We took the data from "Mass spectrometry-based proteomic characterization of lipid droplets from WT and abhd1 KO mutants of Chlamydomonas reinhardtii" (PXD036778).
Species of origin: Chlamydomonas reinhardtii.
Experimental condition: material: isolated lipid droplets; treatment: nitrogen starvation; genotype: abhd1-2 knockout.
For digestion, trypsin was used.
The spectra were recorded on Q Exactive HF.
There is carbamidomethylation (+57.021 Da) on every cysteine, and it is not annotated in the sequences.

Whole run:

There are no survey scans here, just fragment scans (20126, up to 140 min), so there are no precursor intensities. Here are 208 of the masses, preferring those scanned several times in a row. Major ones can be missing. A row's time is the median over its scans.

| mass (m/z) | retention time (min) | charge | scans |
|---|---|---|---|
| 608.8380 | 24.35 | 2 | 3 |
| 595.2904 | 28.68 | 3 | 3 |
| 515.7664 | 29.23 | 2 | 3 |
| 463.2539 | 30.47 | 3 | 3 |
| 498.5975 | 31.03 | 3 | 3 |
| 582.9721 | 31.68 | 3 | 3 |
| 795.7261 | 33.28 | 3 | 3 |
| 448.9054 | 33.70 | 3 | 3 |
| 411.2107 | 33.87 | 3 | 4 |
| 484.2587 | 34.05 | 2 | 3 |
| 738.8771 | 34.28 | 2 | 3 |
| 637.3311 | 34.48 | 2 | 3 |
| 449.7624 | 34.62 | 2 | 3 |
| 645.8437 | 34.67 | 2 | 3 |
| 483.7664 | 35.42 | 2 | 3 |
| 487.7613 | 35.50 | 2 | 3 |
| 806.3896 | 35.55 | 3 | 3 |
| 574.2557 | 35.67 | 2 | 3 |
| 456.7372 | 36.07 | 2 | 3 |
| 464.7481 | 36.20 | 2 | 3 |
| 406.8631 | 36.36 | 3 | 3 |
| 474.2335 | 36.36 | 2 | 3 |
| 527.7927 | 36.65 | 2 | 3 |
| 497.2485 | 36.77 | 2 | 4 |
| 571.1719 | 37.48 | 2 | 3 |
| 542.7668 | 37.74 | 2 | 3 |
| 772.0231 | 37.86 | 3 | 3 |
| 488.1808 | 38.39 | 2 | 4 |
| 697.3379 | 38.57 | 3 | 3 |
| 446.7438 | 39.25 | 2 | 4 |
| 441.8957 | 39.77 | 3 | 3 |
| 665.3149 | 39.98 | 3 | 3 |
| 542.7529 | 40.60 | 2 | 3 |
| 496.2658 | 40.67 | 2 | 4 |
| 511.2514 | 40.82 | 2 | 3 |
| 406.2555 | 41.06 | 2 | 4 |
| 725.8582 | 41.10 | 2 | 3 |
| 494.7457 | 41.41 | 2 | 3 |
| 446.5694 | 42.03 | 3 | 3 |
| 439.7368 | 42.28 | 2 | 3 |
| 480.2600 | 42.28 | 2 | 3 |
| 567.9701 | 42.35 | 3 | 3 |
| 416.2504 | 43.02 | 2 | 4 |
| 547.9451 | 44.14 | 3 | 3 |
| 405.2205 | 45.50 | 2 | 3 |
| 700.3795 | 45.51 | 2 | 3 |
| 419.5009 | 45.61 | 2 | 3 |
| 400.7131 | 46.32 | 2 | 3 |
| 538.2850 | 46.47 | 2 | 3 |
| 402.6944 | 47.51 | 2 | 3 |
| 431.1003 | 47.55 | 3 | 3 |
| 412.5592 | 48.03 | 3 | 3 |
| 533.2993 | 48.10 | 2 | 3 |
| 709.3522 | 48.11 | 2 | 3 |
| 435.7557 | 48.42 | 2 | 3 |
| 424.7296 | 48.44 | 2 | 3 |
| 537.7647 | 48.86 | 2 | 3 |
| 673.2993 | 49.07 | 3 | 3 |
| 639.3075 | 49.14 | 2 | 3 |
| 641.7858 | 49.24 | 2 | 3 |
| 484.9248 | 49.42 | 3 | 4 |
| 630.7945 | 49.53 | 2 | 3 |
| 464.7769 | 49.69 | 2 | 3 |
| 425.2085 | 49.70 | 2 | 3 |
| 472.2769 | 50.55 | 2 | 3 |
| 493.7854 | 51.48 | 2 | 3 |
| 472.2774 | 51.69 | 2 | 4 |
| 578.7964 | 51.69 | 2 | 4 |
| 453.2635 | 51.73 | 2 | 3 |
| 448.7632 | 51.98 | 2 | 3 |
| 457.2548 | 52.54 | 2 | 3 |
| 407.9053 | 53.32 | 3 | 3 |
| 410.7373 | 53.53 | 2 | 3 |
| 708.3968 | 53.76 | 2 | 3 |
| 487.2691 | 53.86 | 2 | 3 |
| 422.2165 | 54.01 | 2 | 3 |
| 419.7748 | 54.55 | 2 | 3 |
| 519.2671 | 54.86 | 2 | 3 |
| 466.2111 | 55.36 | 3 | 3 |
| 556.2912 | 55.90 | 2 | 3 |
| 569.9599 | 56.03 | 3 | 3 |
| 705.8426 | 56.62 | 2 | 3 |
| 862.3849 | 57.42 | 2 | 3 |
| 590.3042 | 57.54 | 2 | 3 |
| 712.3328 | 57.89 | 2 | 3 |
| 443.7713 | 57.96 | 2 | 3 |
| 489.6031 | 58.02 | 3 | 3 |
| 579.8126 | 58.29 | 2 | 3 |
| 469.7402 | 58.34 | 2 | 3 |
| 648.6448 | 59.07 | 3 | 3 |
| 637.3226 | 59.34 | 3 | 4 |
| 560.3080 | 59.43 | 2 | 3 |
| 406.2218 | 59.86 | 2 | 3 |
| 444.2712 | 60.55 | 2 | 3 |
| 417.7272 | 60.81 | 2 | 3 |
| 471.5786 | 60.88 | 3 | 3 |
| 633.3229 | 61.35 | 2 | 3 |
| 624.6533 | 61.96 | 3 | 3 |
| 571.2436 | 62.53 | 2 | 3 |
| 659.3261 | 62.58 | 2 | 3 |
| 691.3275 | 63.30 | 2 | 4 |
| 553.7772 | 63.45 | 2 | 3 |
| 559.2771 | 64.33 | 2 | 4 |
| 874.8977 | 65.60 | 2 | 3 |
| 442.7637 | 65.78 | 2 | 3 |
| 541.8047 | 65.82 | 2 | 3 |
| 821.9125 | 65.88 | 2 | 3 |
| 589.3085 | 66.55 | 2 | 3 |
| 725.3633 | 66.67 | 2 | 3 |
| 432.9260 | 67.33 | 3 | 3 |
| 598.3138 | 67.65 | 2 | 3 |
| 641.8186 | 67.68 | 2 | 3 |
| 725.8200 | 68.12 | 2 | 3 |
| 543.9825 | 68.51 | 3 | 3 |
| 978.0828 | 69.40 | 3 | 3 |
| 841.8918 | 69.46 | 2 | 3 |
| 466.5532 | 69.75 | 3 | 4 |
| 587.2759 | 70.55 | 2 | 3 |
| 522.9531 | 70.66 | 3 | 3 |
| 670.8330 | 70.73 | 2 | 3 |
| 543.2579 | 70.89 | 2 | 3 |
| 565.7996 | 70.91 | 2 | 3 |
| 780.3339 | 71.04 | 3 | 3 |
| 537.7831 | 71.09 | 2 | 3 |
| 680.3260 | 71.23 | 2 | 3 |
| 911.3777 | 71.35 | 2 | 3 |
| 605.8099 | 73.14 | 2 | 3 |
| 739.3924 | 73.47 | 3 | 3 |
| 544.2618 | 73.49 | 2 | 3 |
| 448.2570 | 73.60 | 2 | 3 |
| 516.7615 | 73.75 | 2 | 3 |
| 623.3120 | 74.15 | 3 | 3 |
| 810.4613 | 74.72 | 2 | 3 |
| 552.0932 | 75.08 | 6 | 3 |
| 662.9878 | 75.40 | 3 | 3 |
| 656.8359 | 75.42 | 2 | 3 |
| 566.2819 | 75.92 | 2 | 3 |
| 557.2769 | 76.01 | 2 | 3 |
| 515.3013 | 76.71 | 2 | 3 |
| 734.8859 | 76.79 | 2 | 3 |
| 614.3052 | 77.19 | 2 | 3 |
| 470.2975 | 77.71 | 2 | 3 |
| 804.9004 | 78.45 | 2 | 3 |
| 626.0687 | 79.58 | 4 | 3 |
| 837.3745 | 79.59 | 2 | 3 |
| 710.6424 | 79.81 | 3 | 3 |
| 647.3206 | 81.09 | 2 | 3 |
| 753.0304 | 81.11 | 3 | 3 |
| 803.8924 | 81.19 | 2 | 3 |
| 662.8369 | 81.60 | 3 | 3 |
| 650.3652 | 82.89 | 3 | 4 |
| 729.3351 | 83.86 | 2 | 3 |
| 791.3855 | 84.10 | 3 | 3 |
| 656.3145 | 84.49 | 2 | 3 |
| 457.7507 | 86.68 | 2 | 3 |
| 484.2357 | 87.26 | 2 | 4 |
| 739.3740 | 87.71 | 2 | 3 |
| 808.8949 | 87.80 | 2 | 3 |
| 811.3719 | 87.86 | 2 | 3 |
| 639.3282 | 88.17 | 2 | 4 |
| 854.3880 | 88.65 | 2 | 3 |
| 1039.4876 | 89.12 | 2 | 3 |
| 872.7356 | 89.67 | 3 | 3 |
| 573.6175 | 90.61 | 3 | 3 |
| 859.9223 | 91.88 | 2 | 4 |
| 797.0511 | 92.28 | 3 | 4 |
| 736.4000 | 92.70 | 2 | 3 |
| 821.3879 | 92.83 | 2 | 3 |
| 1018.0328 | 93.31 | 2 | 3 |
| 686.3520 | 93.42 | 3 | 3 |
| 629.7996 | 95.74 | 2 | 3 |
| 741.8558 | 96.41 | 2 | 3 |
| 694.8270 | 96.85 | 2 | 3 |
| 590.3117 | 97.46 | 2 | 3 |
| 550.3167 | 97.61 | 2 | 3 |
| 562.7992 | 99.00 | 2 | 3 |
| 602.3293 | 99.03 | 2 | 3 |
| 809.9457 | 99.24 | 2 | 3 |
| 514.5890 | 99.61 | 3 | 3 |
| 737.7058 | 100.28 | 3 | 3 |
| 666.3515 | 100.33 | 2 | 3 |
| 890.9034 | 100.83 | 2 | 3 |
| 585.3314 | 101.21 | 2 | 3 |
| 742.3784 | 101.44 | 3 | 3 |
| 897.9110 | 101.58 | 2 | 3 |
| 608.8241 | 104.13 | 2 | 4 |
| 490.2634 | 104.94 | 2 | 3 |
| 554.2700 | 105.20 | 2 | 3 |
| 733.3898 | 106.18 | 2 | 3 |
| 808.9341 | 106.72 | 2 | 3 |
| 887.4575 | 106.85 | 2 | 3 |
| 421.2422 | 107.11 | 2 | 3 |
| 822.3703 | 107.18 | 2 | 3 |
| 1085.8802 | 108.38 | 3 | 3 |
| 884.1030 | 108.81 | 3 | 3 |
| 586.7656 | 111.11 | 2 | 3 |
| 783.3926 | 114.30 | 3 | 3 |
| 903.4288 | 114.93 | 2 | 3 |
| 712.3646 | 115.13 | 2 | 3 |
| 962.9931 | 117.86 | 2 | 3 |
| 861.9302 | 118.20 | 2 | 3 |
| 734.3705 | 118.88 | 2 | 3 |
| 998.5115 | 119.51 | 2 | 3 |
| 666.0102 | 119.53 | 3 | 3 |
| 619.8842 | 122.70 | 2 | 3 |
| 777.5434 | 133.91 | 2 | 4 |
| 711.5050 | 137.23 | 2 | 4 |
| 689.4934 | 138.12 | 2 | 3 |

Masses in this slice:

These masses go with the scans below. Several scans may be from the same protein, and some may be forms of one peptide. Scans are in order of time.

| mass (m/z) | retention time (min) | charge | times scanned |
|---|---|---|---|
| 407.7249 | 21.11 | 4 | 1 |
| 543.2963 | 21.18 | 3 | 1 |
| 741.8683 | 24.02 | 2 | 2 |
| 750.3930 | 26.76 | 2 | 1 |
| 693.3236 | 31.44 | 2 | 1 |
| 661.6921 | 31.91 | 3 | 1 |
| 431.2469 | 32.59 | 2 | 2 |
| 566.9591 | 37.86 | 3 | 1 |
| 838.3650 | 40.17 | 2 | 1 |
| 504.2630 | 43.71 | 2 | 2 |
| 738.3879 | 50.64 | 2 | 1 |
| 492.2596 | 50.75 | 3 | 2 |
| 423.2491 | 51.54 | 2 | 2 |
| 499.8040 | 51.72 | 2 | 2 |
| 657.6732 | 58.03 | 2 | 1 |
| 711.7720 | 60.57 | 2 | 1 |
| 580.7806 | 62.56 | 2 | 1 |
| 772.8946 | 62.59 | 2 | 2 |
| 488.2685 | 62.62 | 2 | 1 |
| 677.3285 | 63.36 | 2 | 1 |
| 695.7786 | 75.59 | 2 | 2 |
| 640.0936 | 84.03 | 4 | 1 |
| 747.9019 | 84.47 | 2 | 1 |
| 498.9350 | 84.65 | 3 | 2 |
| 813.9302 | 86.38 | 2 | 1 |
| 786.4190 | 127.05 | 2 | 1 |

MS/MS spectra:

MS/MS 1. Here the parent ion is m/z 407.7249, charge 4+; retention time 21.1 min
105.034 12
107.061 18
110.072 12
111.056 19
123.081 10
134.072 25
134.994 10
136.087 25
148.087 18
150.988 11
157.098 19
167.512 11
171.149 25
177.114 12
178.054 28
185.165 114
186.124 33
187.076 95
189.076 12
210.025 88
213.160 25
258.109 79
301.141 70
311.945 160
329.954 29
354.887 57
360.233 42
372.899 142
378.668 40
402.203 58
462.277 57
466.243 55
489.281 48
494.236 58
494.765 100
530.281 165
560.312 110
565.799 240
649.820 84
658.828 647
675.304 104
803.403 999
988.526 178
Suggested sequence: LVVGEAAGKGGEAEGRK (very strong)
Protein: Glycoside hydrolase (CHLRE_03g171050v5, A0A2K3DX29)
Matched peaks:
internal VG: 157.098
a2: 185.165
internal GK: 186.124
b2: 213.160
internal GEA: 258.109
y3: 360.233
y8++: 402.203
y9++: 466.243
y4: 489.281
y10++: 494.765
y11++: 530.281
y5: 560.312
y12++: 565.799
y14-H2O++: 649.820
y14++: 658.828
y8: 803.403
y10: 988.526

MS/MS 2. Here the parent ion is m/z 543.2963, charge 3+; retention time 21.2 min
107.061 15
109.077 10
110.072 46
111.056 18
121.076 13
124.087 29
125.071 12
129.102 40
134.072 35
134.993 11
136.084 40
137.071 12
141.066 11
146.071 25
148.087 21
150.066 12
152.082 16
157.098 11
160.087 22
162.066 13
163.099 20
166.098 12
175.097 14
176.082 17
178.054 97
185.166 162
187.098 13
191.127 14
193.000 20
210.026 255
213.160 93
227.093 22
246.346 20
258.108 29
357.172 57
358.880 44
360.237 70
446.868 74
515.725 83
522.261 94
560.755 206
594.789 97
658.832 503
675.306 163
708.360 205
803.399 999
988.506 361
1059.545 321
Same neutral mass as scan 1, in a different charge state and at about the same time. The peaks in common include scan 1's b2, y3, y8, y10 and y14++.
Suggested sequence: LVVGEAAGKGGEAEGRK (strong)
Protein: Glycoside hydrolase (CHLRE_03g171050v5, A0A2K3DX29)
Matched peaks:
y1-H2O: 129.102
internal VG: 157.098
a2: 185.166
b2: 213.160
internal GEA: 258.108
y3: 360.237
y14++: 658.832
y15++: 708.360
y8: 803.399
y10: 988.506
y11: 1059.545

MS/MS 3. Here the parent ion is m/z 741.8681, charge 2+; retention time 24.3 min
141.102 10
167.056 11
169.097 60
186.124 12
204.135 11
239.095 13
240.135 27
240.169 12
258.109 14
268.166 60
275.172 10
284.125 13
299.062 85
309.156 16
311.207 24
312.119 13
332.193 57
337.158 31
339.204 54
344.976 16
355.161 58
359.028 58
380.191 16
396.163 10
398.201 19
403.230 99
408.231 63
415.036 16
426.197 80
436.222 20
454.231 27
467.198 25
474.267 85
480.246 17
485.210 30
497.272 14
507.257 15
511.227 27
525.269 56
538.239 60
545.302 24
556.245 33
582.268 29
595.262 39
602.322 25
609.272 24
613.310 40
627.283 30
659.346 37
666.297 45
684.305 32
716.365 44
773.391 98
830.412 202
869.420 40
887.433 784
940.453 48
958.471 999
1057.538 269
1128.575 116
Suggested sequence: ADAPAVAGGGGGGAAAGAGK (very strong)
Protein: 3-beta hydroxysteroid dehydrogenase/isomerase domain-containing protein (CHLRE_12g518650v5, A8J664)
Matched peaks:
internal AP-CO: 141.102
internal AP: 169.097
y2-H2O: 186.124
y2: 204.135
internal APA: 240.135
b3: 258.109
internal PAV: 268.166
y3: 275.172
internal DAP: 284.125
y4: 332.193
internal APAV: 339.204
b4: 355.161
a5: 398.201
y5: 403.230
b5: 426.197
y6: 474.267
a6: 497.272
b6-H2O: 507.257
b6: 525.269
y7: 545.302
y8: 602.322
y9: 659.346
y10: 716.365
y11: 773.391
y12: 830.412
y13: 887.433
y14: 958.471
y15: 1057.538
y16: 1128.575

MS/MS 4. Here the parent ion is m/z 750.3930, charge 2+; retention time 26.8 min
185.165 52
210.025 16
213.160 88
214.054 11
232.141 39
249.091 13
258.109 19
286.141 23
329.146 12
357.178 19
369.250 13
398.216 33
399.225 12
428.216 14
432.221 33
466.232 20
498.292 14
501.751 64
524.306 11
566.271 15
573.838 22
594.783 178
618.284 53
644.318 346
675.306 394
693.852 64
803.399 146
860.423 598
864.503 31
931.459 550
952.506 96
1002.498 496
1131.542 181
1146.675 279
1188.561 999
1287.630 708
Compared with scan 2, the neutral mass is about 128.10 Da lighter. The peaks in common include that scan's b2. Moved by the same mass, divided by the ion's charge: scan 2's y3 to 232.141 (y2 here), y8 to 675.306 (y7 here), y10 to 860.423 (y9 here), y11 to 931.459 (y10 here), y14++ to 594.783 (y13++ here).
Suggested sequence: LVVGEAAGKGGEAEGR (very strong)
Protein: Glycoside hydrolase (CHLRE_03g171050v5, A0A2K3DX29)
Matched peaks:
a2: 185.165
b2: 213.160
y2: 232.141
internal GEA: 258.109
internal VGE: 286.141
internal GEAA: 329.146
internal VGEA: 357.178
b4: 369.250
y4: 432.221
y10++: 466.232
b5: 498.292
y11++: 501.751
y12++: 566.271
y13++: 594.783
y6: 618.284
y14++: 644.318
y7: 675.306
y15++: 693.852
y8: 803.399
y9: 860.423
y10: 931.459
y11: 1002.498
y12: 1131.542
y13: 1188.561
y14: 1287.630

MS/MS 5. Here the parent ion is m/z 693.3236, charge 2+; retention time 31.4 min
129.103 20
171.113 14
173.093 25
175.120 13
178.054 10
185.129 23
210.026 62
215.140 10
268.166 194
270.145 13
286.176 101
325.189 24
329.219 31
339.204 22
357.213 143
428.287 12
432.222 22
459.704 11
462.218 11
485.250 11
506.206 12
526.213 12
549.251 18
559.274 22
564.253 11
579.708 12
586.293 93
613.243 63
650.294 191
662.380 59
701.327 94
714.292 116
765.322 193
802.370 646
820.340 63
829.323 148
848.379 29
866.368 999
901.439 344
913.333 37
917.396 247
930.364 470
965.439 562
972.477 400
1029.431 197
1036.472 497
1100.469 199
Suggested sequence: ATIAVTDTSM(+15.99)GM(+15.99)R (very strong)
Protein: Chitin-binding type-2 domain-containing protein (CHLRE_08g363100v5, A0A2K3DGN6)
Matched peaks:
b2: 173.093
y1: 175.120
b3-H2O: 268.166
b3: 286.176
a4: 329.219
b4-H2O: 339.204
b4: 357.213
y4: 526.213
y5: 613.243
y6-CH4SO: 650.294
y6: 714.292
y7-CH4SO: 765.322
y7: 829.323
y8-CH4SO: 866.368
y8-NH3: 913.333
y8: 930.364
y9-CH4SO: 965.439
y9: 1029.431
y10-CH4SO: 1036.472
y10: 1100.469

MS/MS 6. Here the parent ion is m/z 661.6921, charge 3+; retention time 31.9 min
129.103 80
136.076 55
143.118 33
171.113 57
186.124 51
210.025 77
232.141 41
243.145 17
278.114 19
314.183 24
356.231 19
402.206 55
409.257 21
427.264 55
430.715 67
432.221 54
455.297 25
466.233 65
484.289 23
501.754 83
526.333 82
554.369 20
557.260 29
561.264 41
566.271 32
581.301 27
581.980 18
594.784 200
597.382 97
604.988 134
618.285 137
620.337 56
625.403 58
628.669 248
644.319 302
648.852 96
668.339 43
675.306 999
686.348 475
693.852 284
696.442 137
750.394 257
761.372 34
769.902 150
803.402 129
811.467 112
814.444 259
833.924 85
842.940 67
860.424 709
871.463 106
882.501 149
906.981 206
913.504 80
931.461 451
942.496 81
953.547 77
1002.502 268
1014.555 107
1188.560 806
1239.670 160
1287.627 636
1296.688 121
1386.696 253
Against scan 4, this peptide measures about 483.28 Da heavier. Recurring here: that scan's y11, y11++, y12++, y13, y13++, y14, y14++ and y15++. Shifted by that mass: that scan's b2 to 696.442 (b8 here).
Suggested sequence: VAAGGKLVVGEAAGKGGEAEGR (very strong)
Protein: Glycoside hydrolase (CHLRE_03g171050v5, A0A2K3DX29)
Matched peaks:
a2: 143.118
b2: 171.113
internal GK: 186.124
y2: 232.141
internal GGK: 243.145
internal AGGK: 314.183
internal GGKL: 356.231
y8++: 402.206
y9++: 430.715
y4: 432.221
y10++: 466.233
b6: 484.289
y11++: 501.754
y5: 561.264
y12++: 566.271
y13++: 594.784
y20+++: 604.988
y6: 618.285
y21+++: 628.669
y14++: 644.319
y7: 675.306
y15++: 693.852
b8: 696.442
y16++: 750.394
y8: 803.402
y17++: 814.444
y9: 860.424
y19++: 871.463
y20++: 906.981
y10: 931.461
y21++: 942.496
y11: 1002.502
y13: 1188.560
y14: 1287.627
y15: 1386.696
Likely co-fragmented peptide: VGYGAGNAGPQTVKPGEGGAAK, charge 3, m/z 662.67; its peaks: y8 686.348, y11 1014.555, y13 1239.670, y14 1296.688

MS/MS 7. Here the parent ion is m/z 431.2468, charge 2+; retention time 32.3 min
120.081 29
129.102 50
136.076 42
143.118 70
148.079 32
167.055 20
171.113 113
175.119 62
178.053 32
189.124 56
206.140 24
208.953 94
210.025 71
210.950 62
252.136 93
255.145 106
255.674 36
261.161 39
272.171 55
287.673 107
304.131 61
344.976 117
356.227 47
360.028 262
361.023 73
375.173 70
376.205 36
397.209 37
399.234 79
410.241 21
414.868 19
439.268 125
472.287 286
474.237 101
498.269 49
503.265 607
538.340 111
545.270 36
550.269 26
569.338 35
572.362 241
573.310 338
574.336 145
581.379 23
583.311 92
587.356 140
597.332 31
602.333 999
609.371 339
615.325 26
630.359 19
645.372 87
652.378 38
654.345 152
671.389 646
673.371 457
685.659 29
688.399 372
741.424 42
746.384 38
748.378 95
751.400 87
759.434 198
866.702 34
Suggested sequence: KAVGM(+15.99)VAIG (strong)
Protein: Glycoside hydrolase (CHLRE_03g171050v5, A0A2K3DX29)
Matched peaks:
y2-H2O: 171.113
y2: 189.124
b5++: 252.136
internal VGM(+15.99): 304.131
b4: 356.227
b5-CH4SO: 439.268
b5: 503.265
a6: 574.336
b6: 602.333
b7-CH4SO: 609.371
a7: 645.372
b7: 673.371

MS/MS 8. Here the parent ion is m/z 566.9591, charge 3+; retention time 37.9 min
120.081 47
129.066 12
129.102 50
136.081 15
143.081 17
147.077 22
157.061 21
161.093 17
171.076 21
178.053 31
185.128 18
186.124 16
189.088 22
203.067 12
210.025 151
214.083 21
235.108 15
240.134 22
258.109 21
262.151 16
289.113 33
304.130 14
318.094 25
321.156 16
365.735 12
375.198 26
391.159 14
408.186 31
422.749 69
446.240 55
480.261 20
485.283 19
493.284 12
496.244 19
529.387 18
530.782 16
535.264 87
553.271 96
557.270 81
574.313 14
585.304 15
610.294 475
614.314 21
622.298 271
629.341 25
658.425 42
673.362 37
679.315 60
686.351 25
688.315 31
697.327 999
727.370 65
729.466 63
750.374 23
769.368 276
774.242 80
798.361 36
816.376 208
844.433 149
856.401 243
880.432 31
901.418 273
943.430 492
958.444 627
Suggested sequence: SDDLEKQPLVQAGGKN (strong)
Protein: Sugar phosphate transporter domain-containing protein (CHLRE_09g415900v5, A0A2K3DG09)
Matched peaks:
b2: 203.067
b3: 318.094
y4: 375.198
y5: 446.240
y6-NH3: 557.270
y7: 673.362
b6: 688.315
b7-H2O: 798.361
b7: 816.376
Likely co-fragmented peptide: STSSFSCLSR, charge 2, m/z 566.26; its peaks: b2 189.088, y2 262.151, y4 535.264, y5 622.298, y6 769.368, y7 856.401, y8 943.430

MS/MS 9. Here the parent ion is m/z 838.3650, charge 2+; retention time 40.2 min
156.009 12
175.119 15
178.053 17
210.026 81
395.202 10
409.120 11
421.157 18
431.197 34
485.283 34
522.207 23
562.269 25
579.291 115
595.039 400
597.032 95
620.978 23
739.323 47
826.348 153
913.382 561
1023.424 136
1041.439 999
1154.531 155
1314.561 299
Suggested sequence: LTM(+15.99)CIQSSCPSGYR (very strong)
Protein: Chitin-binding type-2 domain-containing protein (CHLRE_08g363100v5, A0A2K3DGN6)
Matched peaks:
y1: 175.119
y3: 395.202
internal TM(+15.99)C: 409.120
internal M(+15.99)CI: 421.157
b4: 522.207
y5-NH3: 562.269
y5: 579.291
y6: 739.323
y7: 826.348
y8: 913.382
y9-H2O: 1023.424
y9: 1041.439
y10: 1154.531
y11: 1314.561

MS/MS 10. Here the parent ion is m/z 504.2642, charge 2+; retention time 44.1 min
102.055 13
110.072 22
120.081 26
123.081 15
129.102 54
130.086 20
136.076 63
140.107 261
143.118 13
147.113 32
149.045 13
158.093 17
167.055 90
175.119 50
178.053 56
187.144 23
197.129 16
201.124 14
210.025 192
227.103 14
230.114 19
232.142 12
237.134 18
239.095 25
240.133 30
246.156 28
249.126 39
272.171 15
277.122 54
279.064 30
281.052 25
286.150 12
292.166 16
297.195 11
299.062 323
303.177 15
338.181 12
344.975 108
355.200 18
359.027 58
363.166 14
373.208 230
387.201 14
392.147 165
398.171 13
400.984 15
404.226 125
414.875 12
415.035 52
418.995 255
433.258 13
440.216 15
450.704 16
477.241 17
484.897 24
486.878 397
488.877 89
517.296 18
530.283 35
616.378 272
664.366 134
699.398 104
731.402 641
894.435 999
Suggested sequence: IM(+31.99)DLVTAGR (strong)
Protein: Glycoside hydrolase (CHLRE_03g171050v5, A0A2K3DX29)
Matched peaks:
y1-NH3: 158.093
y1: 175.119
internal VT: 201.124
internal TAG: 230.114
y2: 232.142
a2: 249.126
b2: 277.122
internal M(+31.99)D: 279.064
y3-NH3: 286.150
y3: 303.177
y4-NH3: 387.201
b3: 392.147
y4: 404.226
y6: 616.378
y7: 731.402
y8: 894.435

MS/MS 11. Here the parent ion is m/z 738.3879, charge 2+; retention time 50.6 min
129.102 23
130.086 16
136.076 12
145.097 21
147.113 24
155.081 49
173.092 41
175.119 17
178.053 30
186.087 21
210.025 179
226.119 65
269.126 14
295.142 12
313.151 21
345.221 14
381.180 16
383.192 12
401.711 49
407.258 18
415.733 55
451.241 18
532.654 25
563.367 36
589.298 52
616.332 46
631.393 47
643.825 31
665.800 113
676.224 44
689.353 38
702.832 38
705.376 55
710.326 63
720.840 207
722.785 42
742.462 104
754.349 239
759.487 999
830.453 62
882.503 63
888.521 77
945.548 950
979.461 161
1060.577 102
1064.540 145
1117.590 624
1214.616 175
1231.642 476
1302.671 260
Suggested sequence: ATANGDGEPVRFLK with an M+1 precursor (very strong)
Protein: Glycoside hydrolase (CHLRE_03g171050v5, A0A2K3DX29)
Matched peaks:
y1-H2O: 129.102
y1-NH3: 130.086
a2: 145.097
y1: 147.113
b2-H2O: 155.081
b2: 173.092
internal AN: 186.087
b3-H2O: 226.119
internal GEPV: 383.192
y3: 407.258
y4: 563.367
y11++: 616.332
y6-NH3: 742.462
y6: 759.487
y7: 888.521
y8: 945.548
y9: 1060.577
y10: 1117.590
y11-NH3: 1214.616
y11: 1231.642
y12: 1302.671

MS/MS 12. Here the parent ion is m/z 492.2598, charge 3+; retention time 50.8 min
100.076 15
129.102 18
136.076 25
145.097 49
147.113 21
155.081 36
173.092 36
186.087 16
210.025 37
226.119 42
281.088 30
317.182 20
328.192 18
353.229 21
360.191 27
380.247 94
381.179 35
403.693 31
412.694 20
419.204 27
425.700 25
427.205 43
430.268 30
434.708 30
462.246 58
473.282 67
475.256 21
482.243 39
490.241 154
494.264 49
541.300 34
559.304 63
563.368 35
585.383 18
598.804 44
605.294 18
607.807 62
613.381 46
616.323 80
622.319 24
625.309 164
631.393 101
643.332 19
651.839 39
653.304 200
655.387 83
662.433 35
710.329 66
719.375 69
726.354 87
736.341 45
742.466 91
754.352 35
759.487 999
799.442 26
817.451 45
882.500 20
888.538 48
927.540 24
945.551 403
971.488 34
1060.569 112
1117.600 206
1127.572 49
Suggested sequence: ATANGDGEPVRFLK (very strong)
Protein: Glycoside hydrolase (CHLRE_03g171050v5, A0A2K3DX29)
Matched peaks:
y1-H2O: 129.102
a2: 145.097
y1: 147.113
b2-H2O: 155.081
b2: 173.092
internal AN: 186.087
b3-H2O: 226.119
internal PVR: 353.229
y6++: 380.247
y8++: 473.282
y10++: 559.304
y4: 563.368
y11-NH3++: 607.807
internal PVRFL: 613.381
y11++: 616.323
y12-NH3++: 643.332
y12++: 651.839
y5: 662.433
y6-NH3: 742.466
y6: 759.487
y7: 888.538
y8-H2O: 927.540
y8: 945.551
y9: 1060.569
y10: 1117.600
Likely co-fragmented peptide: RDFAYTPQISM(+15.99)K, charge 3, m/z 491.58; its peaks: y3 381.179, b3 419.204, b4 490.241, y4 494.264, y5 622.319, b5 653.304, y6 719.375, b6 754.352

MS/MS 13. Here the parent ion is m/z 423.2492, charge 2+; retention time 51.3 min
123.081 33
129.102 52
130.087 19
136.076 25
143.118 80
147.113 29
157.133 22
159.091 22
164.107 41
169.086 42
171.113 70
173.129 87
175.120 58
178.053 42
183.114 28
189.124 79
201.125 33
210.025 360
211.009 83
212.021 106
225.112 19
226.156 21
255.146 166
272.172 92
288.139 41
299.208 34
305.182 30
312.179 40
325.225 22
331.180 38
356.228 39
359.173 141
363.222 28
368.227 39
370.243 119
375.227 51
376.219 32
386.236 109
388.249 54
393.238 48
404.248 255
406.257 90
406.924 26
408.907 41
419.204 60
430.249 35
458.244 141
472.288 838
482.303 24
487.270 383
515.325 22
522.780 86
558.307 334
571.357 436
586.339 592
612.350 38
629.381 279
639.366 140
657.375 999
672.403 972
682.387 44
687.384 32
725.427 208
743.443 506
Relative to scan 7, the neutral mass is about 16.00 Da lighter. The peaks in common include scan 7's b4 and y2. Moved by the same mass: scan 7's b5 to 487.270, b6 to 586.339, b7 to 657.375.
Suggested sequence: KAVGMVAIG (very strong)
Protein: Glycoside hydrolase (CHLRE_03g171050v5, A0A2K3DX29)
Matched peaks:
y2-H2O: 171.113
b2-NH3: 183.114
y2: 189.124
internal VGM: 288.139
b3: 299.208
b4: 356.228
internal AVGM: 359.173
b5: 487.270
b6: 586.339
a7: 629.381
b7-H2O: 639.366
b7: 657.375

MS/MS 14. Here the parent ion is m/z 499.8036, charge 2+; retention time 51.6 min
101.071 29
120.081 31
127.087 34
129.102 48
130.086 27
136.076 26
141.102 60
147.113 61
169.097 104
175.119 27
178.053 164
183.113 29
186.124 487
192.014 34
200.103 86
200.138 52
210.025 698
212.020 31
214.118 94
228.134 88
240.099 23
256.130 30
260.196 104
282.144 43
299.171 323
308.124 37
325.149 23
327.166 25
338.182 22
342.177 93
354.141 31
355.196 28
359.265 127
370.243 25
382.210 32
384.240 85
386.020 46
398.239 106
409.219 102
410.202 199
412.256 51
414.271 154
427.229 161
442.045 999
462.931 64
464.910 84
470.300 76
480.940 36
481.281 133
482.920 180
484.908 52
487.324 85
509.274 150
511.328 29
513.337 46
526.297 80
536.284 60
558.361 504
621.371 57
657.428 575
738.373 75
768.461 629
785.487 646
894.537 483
Suggested sequence: NVQVAQVLK (very strong)
Protein: Chitin-binding type-2 domain-containing protein (CHLRE_08g363100v5, A0A2K3DGN6)
Matched peaks:
immonium Q: 101.071
y1-H2O: 129.102
y1-NH3: 130.086
y1: 147.113
a2: 186.124
b2: 214.118
y2: 260.196
internal QVA: 299.171
b3-NH3: 325.149
b3: 342.177
y3: 359.265
internal VQVA: 398.239
internal AQVL: 412.256
internal QVAQ: 427.229
y4-NH3: 470.300
y4: 487.324
y5: 558.361
y6: 657.428
y7-NH3: 768.461
y7: 785.487

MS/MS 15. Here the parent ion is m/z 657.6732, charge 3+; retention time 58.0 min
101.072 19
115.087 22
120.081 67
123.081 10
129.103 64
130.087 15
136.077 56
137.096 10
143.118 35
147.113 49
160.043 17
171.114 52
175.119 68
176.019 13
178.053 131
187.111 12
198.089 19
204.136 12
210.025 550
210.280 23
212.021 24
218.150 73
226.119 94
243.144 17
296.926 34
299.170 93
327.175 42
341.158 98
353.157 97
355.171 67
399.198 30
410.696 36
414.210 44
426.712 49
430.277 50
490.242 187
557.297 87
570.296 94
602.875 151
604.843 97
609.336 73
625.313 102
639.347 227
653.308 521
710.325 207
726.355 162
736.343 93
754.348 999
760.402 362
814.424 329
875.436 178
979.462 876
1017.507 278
Suggested sequence: RDFAYTPQISM(+15.99)KDAIAK (strong)
Protein: 3-beta hydroxysteroid dehydrogenase/isomerase domain-containing protein (CHLRE_12g518650v5, A8J664)
Matched peaks:
immonium Q: 101.072
immonium F: 120.081
y1-H2O: 129.103
y1-NH3: 130.087
immonium Y: 136.077
y1: 147.113
y2: 218.150
internal PQ: 226.119
b4: 490.242
y11++: 609.336
a5: 625.313
b5: 653.308
a6: 726.355
b6-H2O: 736.343
b6: 754.348
b8: 979.462

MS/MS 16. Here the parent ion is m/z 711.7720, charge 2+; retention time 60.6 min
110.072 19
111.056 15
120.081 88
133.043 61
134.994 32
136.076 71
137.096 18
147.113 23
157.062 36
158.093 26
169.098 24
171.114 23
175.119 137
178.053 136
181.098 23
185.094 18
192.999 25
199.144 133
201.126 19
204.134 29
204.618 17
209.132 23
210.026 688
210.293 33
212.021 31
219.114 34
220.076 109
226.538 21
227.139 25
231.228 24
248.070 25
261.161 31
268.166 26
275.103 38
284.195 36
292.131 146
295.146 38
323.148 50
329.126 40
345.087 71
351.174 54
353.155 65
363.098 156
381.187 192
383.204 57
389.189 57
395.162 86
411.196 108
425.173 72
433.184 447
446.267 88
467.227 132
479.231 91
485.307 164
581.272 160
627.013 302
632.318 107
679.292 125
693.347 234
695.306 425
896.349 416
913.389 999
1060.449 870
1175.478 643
Suggested sequence: CSDFW(+31.99)NNYER (strong)
Protein: Glycoside hydrolase (CHLRE_03g171050v5, A0A2K3DX29)
Matched peaks:
immonium F: 120.081
a1: 133.043
immonium Y: 136.076
y1-NH3: 158.093
y1: 175.119
a2: 220.076
b2: 248.070
b3-H2O: 345.087
b3: 363.098
y3: 467.227
y4: 581.272
y5: 695.306
y6-NH3: 896.349
y6: 913.389
y7: 1060.449
y8: 1175.478

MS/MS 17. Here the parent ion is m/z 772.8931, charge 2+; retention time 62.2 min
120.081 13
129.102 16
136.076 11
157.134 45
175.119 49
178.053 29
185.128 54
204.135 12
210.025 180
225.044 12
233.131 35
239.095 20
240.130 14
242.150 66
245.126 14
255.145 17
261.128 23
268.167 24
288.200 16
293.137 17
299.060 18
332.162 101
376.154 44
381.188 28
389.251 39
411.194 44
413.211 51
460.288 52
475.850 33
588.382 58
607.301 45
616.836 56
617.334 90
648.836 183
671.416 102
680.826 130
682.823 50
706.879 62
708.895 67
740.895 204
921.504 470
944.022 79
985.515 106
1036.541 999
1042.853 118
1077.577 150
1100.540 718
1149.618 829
Suggested sequence: ALM(+15.99)IDSYM(+15.99)KATLR (very strong)
Protein: Glycoside hydrolase (CHLRE_03g171050v5, A0A2K3DX29)
Matched peaks:
immonium Y: 136.076
a2: 157.134
y1: 175.119
b2: 185.128
b3-CH4SO: 268.167
y2: 288.200
b3: 332.162
internal M(+15.99)ID: 376.154
y3: 389.251
y4: 460.288
y5: 588.382
y6-CH4SO: 671.416
p-CH4SO++: 740.895
y8: 985.515
y9-CH4SO: 1036.541
y9: 1100.540

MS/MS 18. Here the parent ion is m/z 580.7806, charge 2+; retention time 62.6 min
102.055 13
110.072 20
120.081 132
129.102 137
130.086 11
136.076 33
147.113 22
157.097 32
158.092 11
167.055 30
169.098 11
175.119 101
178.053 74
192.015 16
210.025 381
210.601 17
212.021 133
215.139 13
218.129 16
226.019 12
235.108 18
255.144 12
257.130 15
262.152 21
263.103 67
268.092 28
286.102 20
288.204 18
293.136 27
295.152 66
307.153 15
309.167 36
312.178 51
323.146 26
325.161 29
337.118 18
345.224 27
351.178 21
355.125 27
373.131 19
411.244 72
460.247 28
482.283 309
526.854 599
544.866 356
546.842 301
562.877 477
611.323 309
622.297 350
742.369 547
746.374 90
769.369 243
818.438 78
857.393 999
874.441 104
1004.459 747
Suggested sequence: GVFDMEAVHR (very strong)
Protein: Glycoside hydrolase (CHLRE_03g171050v5, A0A2K3DX29)
Matched peaks:
immonium E: 102.055
immonium H: 110.072
immonium F: 120.081
a2: 129.102
b2: 157.097
y1-NH3: 158.092
y1: 175.119
internal FD-CO: 235.108
internal FD: 263.103
y2-NH3: 295.152
y2: 312.178
y3: 411.244
y4: 482.283
y5: 611.323
y6: 742.369
y7: 857.393
y8: 1004.459

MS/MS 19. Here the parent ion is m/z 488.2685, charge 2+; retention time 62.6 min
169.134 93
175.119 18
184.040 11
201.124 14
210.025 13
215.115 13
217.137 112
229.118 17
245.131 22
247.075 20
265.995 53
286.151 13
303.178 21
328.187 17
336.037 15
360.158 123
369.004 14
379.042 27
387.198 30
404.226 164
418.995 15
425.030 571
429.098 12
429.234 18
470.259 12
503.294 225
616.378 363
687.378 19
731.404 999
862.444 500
Against scan 10, the neutral mass is about 31.99 Da lighter. Recurring here: that scan's y1, y3, y4, y6 and y7. Moved by the same mass: that scan's b2 to 245.131, b3 to 360.158, y8 to 862.444.
Suggested sequence: IMDLVTAGR (very strong)
Protein: Glycoside hydrolase (CHLRE_03g171050v5, A0A2K3DX29)
Matched peaks:
y1: 175.119
internal VT: 201.124
y2-NH3: 215.115
a2: 217.137
internal DL: 229.118
b2: 245.131
internal MD: 247.075
y3-NH3: 286.151
y3: 303.178
internal DLV: 328.187
b3: 360.158
y4-NH3: 387.198
y4: 404.226
internal DLVT: 429.234
y5: 503.294
y6: 616.378
y7: 731.404
y8: 862.444

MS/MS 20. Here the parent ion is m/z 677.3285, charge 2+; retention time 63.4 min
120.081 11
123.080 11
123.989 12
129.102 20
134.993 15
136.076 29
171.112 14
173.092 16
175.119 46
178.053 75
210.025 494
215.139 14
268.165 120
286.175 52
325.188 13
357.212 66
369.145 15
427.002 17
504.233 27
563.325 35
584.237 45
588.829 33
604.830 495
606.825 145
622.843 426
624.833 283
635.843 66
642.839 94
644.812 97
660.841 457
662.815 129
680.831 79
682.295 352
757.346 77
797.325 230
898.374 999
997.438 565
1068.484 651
Relative to scan 5, this peptide measures about 31.99 Da lighter. Recurring here: scan 5's b2, b3, b4 and y1. Shifted by that mass: scan 5's y6 to 682.295, y7 to 797.325, y8 to 898.374, y9 to 997.438, y10 to 1068.484.
Suggested sequence: ATIAVTDTSMGMR (very strong)
Protein: Chitin-binding type-2 domain-containing protein (CHLRE_08g363100v5, A0A2K3DGN6)
Matched peaks:
internal AV: 171.112
b2: 173.092
y1: 175.119
internal TI: 215.139
b3-H2O: 268.165
b3: 286.175
b4: 357.212
y6: 682.295
y7: 797.325
y8: 898.374
y9: 997.438
y10: 1068.484

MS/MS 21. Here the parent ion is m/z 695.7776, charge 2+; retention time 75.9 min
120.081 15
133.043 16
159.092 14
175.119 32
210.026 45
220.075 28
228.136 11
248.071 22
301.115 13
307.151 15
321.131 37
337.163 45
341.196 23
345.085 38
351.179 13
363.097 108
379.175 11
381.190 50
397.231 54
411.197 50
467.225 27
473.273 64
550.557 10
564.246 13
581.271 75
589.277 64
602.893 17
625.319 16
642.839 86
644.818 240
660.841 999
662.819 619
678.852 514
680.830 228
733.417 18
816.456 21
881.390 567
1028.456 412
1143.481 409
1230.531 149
Against scan 16, this peptide measures about 31.99 Da lighter. Shared peaks include scan 16's b2, b3, y1, y3 and y4. Moved by the same mass: scan 16's y6 to 881.390, y7 to 1028.456, y8 to 1143.481.
Suggested sequence: CSDFWNNYER (very strong)
Protein: Glycoside hydrolase (CHLRE_03g171050v5, A0A2K3DX29)
Matched peaks:
immonium F: 120.081
a1: 133.043
immonium W: 159.092
y1: 175.119
a2: 220.075
b2: 248.071
b3-H2O: 345.085
b3: 363.097
y3: 467.225
y4-NH3: 564.246
y4: 581.271
y6: 881.390
y7: 1028.456
y8: 1143.481
y9: 1230.531

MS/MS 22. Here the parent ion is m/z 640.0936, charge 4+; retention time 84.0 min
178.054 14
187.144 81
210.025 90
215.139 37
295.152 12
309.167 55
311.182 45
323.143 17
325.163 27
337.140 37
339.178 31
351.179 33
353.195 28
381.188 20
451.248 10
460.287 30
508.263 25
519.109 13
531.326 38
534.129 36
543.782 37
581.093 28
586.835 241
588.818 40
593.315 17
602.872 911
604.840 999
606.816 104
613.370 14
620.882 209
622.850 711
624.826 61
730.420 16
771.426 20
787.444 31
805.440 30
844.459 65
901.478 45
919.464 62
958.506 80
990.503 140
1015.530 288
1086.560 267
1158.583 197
Suggested sequence: TLASFASLRADAPAVAGGGGGGAAAGAGKK (strong)
Protein: 3-beta hydroxysteroid dehydrogenase/isomerase domain-containing protein (CHLRE_12g518650v5, A8J664)
Matched peaks:
a2: 187.144
b2: 215.139
y14+++: 339.178
y12++: 451.248
y5: 460.287
y14++: 508.263
y6: 531.326
y15++: 543.782
y16++: 593.315
y9: 730.420
y10: 787.444
y11: 844.459
y12: 901.478
y13: 958.506
y14: 1015.530
y15: 1086.560

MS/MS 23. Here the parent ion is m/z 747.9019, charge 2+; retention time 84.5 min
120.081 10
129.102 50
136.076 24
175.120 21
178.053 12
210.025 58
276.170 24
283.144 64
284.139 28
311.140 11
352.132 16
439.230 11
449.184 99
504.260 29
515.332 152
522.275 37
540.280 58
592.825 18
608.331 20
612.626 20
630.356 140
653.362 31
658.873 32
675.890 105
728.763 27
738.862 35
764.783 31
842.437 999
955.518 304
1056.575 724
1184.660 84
Suggested sequence: YFKTLPDDLAGVR (very strong)
Protein: Glycoside hydrolase (CHLRE_03g171050v5, A0A2K3DX29)
Matched peaks:
immonium F: 120.081
immonium Y: 136.076
y1: 175.120
internal FK: 276.170
a2: 283.144
b2: 311.140
b3: 439.230
y5: 515.332
b4-H2O: 522.275
b4: 540.280
y11++: 592.825
y6: 630.356
b5: 653.362
y8: 842.437
y9: 955.518
y10: 1056.575
y11: 1184.660

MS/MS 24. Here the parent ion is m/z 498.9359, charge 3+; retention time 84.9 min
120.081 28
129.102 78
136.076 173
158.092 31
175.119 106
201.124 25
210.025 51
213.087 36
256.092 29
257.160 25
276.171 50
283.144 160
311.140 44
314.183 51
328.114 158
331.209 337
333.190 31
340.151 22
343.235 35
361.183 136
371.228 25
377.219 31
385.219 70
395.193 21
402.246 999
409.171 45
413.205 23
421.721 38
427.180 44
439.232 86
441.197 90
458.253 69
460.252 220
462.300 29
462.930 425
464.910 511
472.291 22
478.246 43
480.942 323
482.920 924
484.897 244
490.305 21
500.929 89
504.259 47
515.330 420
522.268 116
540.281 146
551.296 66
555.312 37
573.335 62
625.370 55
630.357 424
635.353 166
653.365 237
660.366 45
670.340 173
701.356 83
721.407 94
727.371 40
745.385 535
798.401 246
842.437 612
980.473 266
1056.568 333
Same neutral mass as scan 23, in a different charge state and at about the same time. The peaks in common include scan 23's b3, b4, b5, y1, y5, y6, y8 and y10.
Suggested sequence: YFKTLPDDLAGVR (very strong)
Protein: Glycoside hydrolase (CHLRE_03g171050v5, A0A2K3DX29)
Matched peaks:
immonium F: 120.081
immonium Y: 136.076
y1-NH3: 158.092
y1: 175.119
internal PD: 213.087
y2-NH3: 257.160
internal FK: 276.171
a2: 283.144
b2: 311.140
y3-NH3: 314.183
internal PDD: 328.114
y3: 331.209
internal KTL: 343.235
internal FKT: 377.219
y4-NH3: 385.219
y4: 402.246
y8-NH3++: 413.205
y8++: 421.721
b3: 439.232
internal LPDD: 441.197
internal FKTL: 490.305
y5: 515.330
b4-H2O: 522.268
b4: 540.281
a5: 625.370
y6: 630.357
b5-H2O: 635.353
b5: 653.365
y7-H2O: 727.371
y7: 745.385
y8: 842.437
b8: 980.473
y10: 1056.568

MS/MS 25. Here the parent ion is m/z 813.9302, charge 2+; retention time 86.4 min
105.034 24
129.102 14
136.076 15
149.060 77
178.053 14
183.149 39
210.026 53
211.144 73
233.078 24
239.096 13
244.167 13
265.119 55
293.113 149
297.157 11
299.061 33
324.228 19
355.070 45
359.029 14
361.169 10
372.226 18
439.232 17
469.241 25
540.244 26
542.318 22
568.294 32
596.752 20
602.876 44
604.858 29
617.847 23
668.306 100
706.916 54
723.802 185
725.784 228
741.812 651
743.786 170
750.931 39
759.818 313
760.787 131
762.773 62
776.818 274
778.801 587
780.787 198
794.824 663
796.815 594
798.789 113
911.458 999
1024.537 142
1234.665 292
Suggested sequence: YEVPILPAQQDGAPK with an M+1 precursor (moderate)
Protein: Protein kinase domain-containing protein (CHLRE_10g436100v5, A0A2K3DA80), if the peptide is right
Matched peaks:
y1-H2O: 129.102
immonium Y: 136.076
y2: 244.167
a2: 265.119
b2: 293.113
internal PAQ: 297.157
internal PIL: 324.228
y4: 372.226
y5-H2O: 469.241
internal PAQQD: 540.244
y12++: 617.847
y9: 911.458
y10: 1024.537
y12: 1234.665

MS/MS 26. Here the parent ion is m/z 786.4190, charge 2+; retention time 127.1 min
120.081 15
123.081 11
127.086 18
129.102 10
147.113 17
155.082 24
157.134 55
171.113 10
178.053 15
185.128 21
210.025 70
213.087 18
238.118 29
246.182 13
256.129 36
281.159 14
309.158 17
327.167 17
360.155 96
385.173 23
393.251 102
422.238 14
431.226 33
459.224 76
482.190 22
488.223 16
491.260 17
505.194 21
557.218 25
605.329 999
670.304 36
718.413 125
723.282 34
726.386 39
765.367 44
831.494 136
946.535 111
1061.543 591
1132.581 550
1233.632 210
Suggested sequence: AIGPTADDLLPDFVK (very strong)
Protein: Chitin-binding type-2 domain-containing protein (CHLRE_08g363100v5, A0A2K3DGN6)
Matched peaks:
immonium F: 120.081
internal GP-CO: 127.086
y1-H2O: 129.102
y1: 147.113
internal GP: 155.082
a2: 157.134
internal IG: 171.113
b2: 185.128
internal PD: 213.087
internal GPT-H2O: 238.118
y2: 246.182
internal GPT: 256.129
internal GPTA: 327.167
internal PDF: 360.155
internal PTAD: 385.173
y3: 393.251
b5-H2O: 422.238
internal PDFV: 459.224
y5: 605.329
y6: 718.413
y7: 831.494
y8: 946.535
y9: 1061.543
y10: 1132.581
y11: 1233.632

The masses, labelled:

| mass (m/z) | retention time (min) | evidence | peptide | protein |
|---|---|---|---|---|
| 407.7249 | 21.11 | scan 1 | LVVGEAAGKGGEAEGRK | Glycoside hydrolase (A0A2K3DX29) |
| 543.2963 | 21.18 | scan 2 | LVVGEAAGKGGEAEGRK | Glycoside hydrolase (A0A2K3DX29) |
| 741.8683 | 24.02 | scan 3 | ADAPAVAGGGGGGAAAGAGK | 3-beta hydroxysteroid dehydrogenase/isomerase domain-containing protein (A8J664) |
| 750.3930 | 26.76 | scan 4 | LVVGEAAGKGGEAEGR | Glycoside hydrolase (A0A2K3DX29) |
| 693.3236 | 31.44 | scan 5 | ATIAVTDTSM(+15.99)GM(+15.99)R | Chitin-binding type-2 domain-containing protein (A0A2K3DGN6) |
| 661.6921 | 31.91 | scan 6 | VAAGGKLVVGEAAGKGGEAEGR | Glycoside hydrolase (A0A2K3DX29) |
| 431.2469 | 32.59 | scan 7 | KAVGM(+15.99)VAIG | Glycoside hydrolase (A0A2K3DX29) |
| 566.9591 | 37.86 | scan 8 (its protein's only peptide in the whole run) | SDDLEKQPLVQAGGKN | Sugar phosphate transporter domain-containing protein (A0A2K3DG09) (rests on one peptide) |
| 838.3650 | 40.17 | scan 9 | LTM(+15.99)CIQSSCPSGYR | Chitin-binding type-2 domain-containing protein (A0A2K3DGN6) |
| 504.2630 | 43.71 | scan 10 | IM(+31.99)DLVTAGR | Glycoside hydrolase (A0A2K3DX29) |
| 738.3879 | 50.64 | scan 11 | ATANGDGEPVRFLK with an M+1 precursor | Glycoside hydrolase (A0A2K3DX29) |
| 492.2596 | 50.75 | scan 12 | ATANGDGEPVRFLK | Glycoside hydrolase (A0A2K3DX29) |
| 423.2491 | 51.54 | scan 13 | KAVGMVAIG | Glycoside hydrolase (A0A2K3DX29) |
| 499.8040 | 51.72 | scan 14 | NVQVAQVLK | Chitin-binding type-2 domain-containing protein (A0A2K3DGN6) |
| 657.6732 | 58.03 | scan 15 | RDFAYTPQISM(+15.99)KDAIAK | 3-beta hydroxysteroid dehydrogenase/isomerase domain-containing protein (A8J664) |
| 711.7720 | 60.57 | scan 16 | CSDFW(+31.99)NNYER | Glycoside hydrolase (A0A2K3DX29) |
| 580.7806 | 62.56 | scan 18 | GVFDMEAVHR | Glycoside hydrolase (A0A2K3DX29) |
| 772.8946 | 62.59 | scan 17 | ALM(+15.99)IDSYM(+15.99)KATLR | Glycoside hydrolase (A0A2K3DX29) |
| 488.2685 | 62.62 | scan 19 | IMDLVTAGR | Glycoside hydrolase (A0A2K3DX29) |
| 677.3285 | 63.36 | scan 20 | ATIAVTDTSMGMR | Chitin-binding type-2 domain-containing protein (A0A2K3DGN6) |
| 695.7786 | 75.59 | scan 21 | CSDFWNNYER | Glycoside hydrolase (A0A2K3DX29) |
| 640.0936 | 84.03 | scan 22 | TLASFASLRADAPAVAGGGGGGAAAGAGKK | 3-beta hydroxysteroid dehydrogenase/isomerase domain-containing protein (A8J664) |
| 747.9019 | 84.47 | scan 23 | YFKTLPDDLAGVR | Glycoside hydrolase (A0A2K3DX29) |
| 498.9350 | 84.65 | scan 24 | YFKTLPDDLAGVR | Glycoside hydrolase (A0A2K3DX29) |
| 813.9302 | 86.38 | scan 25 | YEVPILPAQQDGAPK with an M+1 precursor (uncertain) | Protein kinase domain-containing protein (A0A2K3DA80), if the peptide is right |
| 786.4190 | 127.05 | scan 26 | AIGPTADDLLPDFVK | Chitin-binding type-2 domain-containing protein (A0A2K3DGN6) |

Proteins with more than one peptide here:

- Scans 1, 2, 4, 6, 7, 10, 11, 12, 13, 16, 17, 18, 19, 21, 23 and 24: 10 peptides of Glycoside hydrolase (CHLRE_03g171050v5, A0A2K3DX29). These scans cover residues 12-25, 69-78, 105-114, 199-207, 371-383, 438-450 and 478-508 of its 508 residues.
- Scans 3, 15 and 22: 3 peptides of 3-beta hydroxysteroid dehydrogenase/isomerase domain-containing protein (CHLRE_12g518650v5, A8J664). These scans cover residues 353-399 of its 401 residues.
- Scans 5, 9, 14, 20 and 26: 4 peptides of Chitin-binding type-2 domain-containing protein (CHLRE_08g363100v5, A0A2K3DGN6). These scans cover residues 149-161, 429-443, 652-660 and 1206-1219 of its 1838 residues.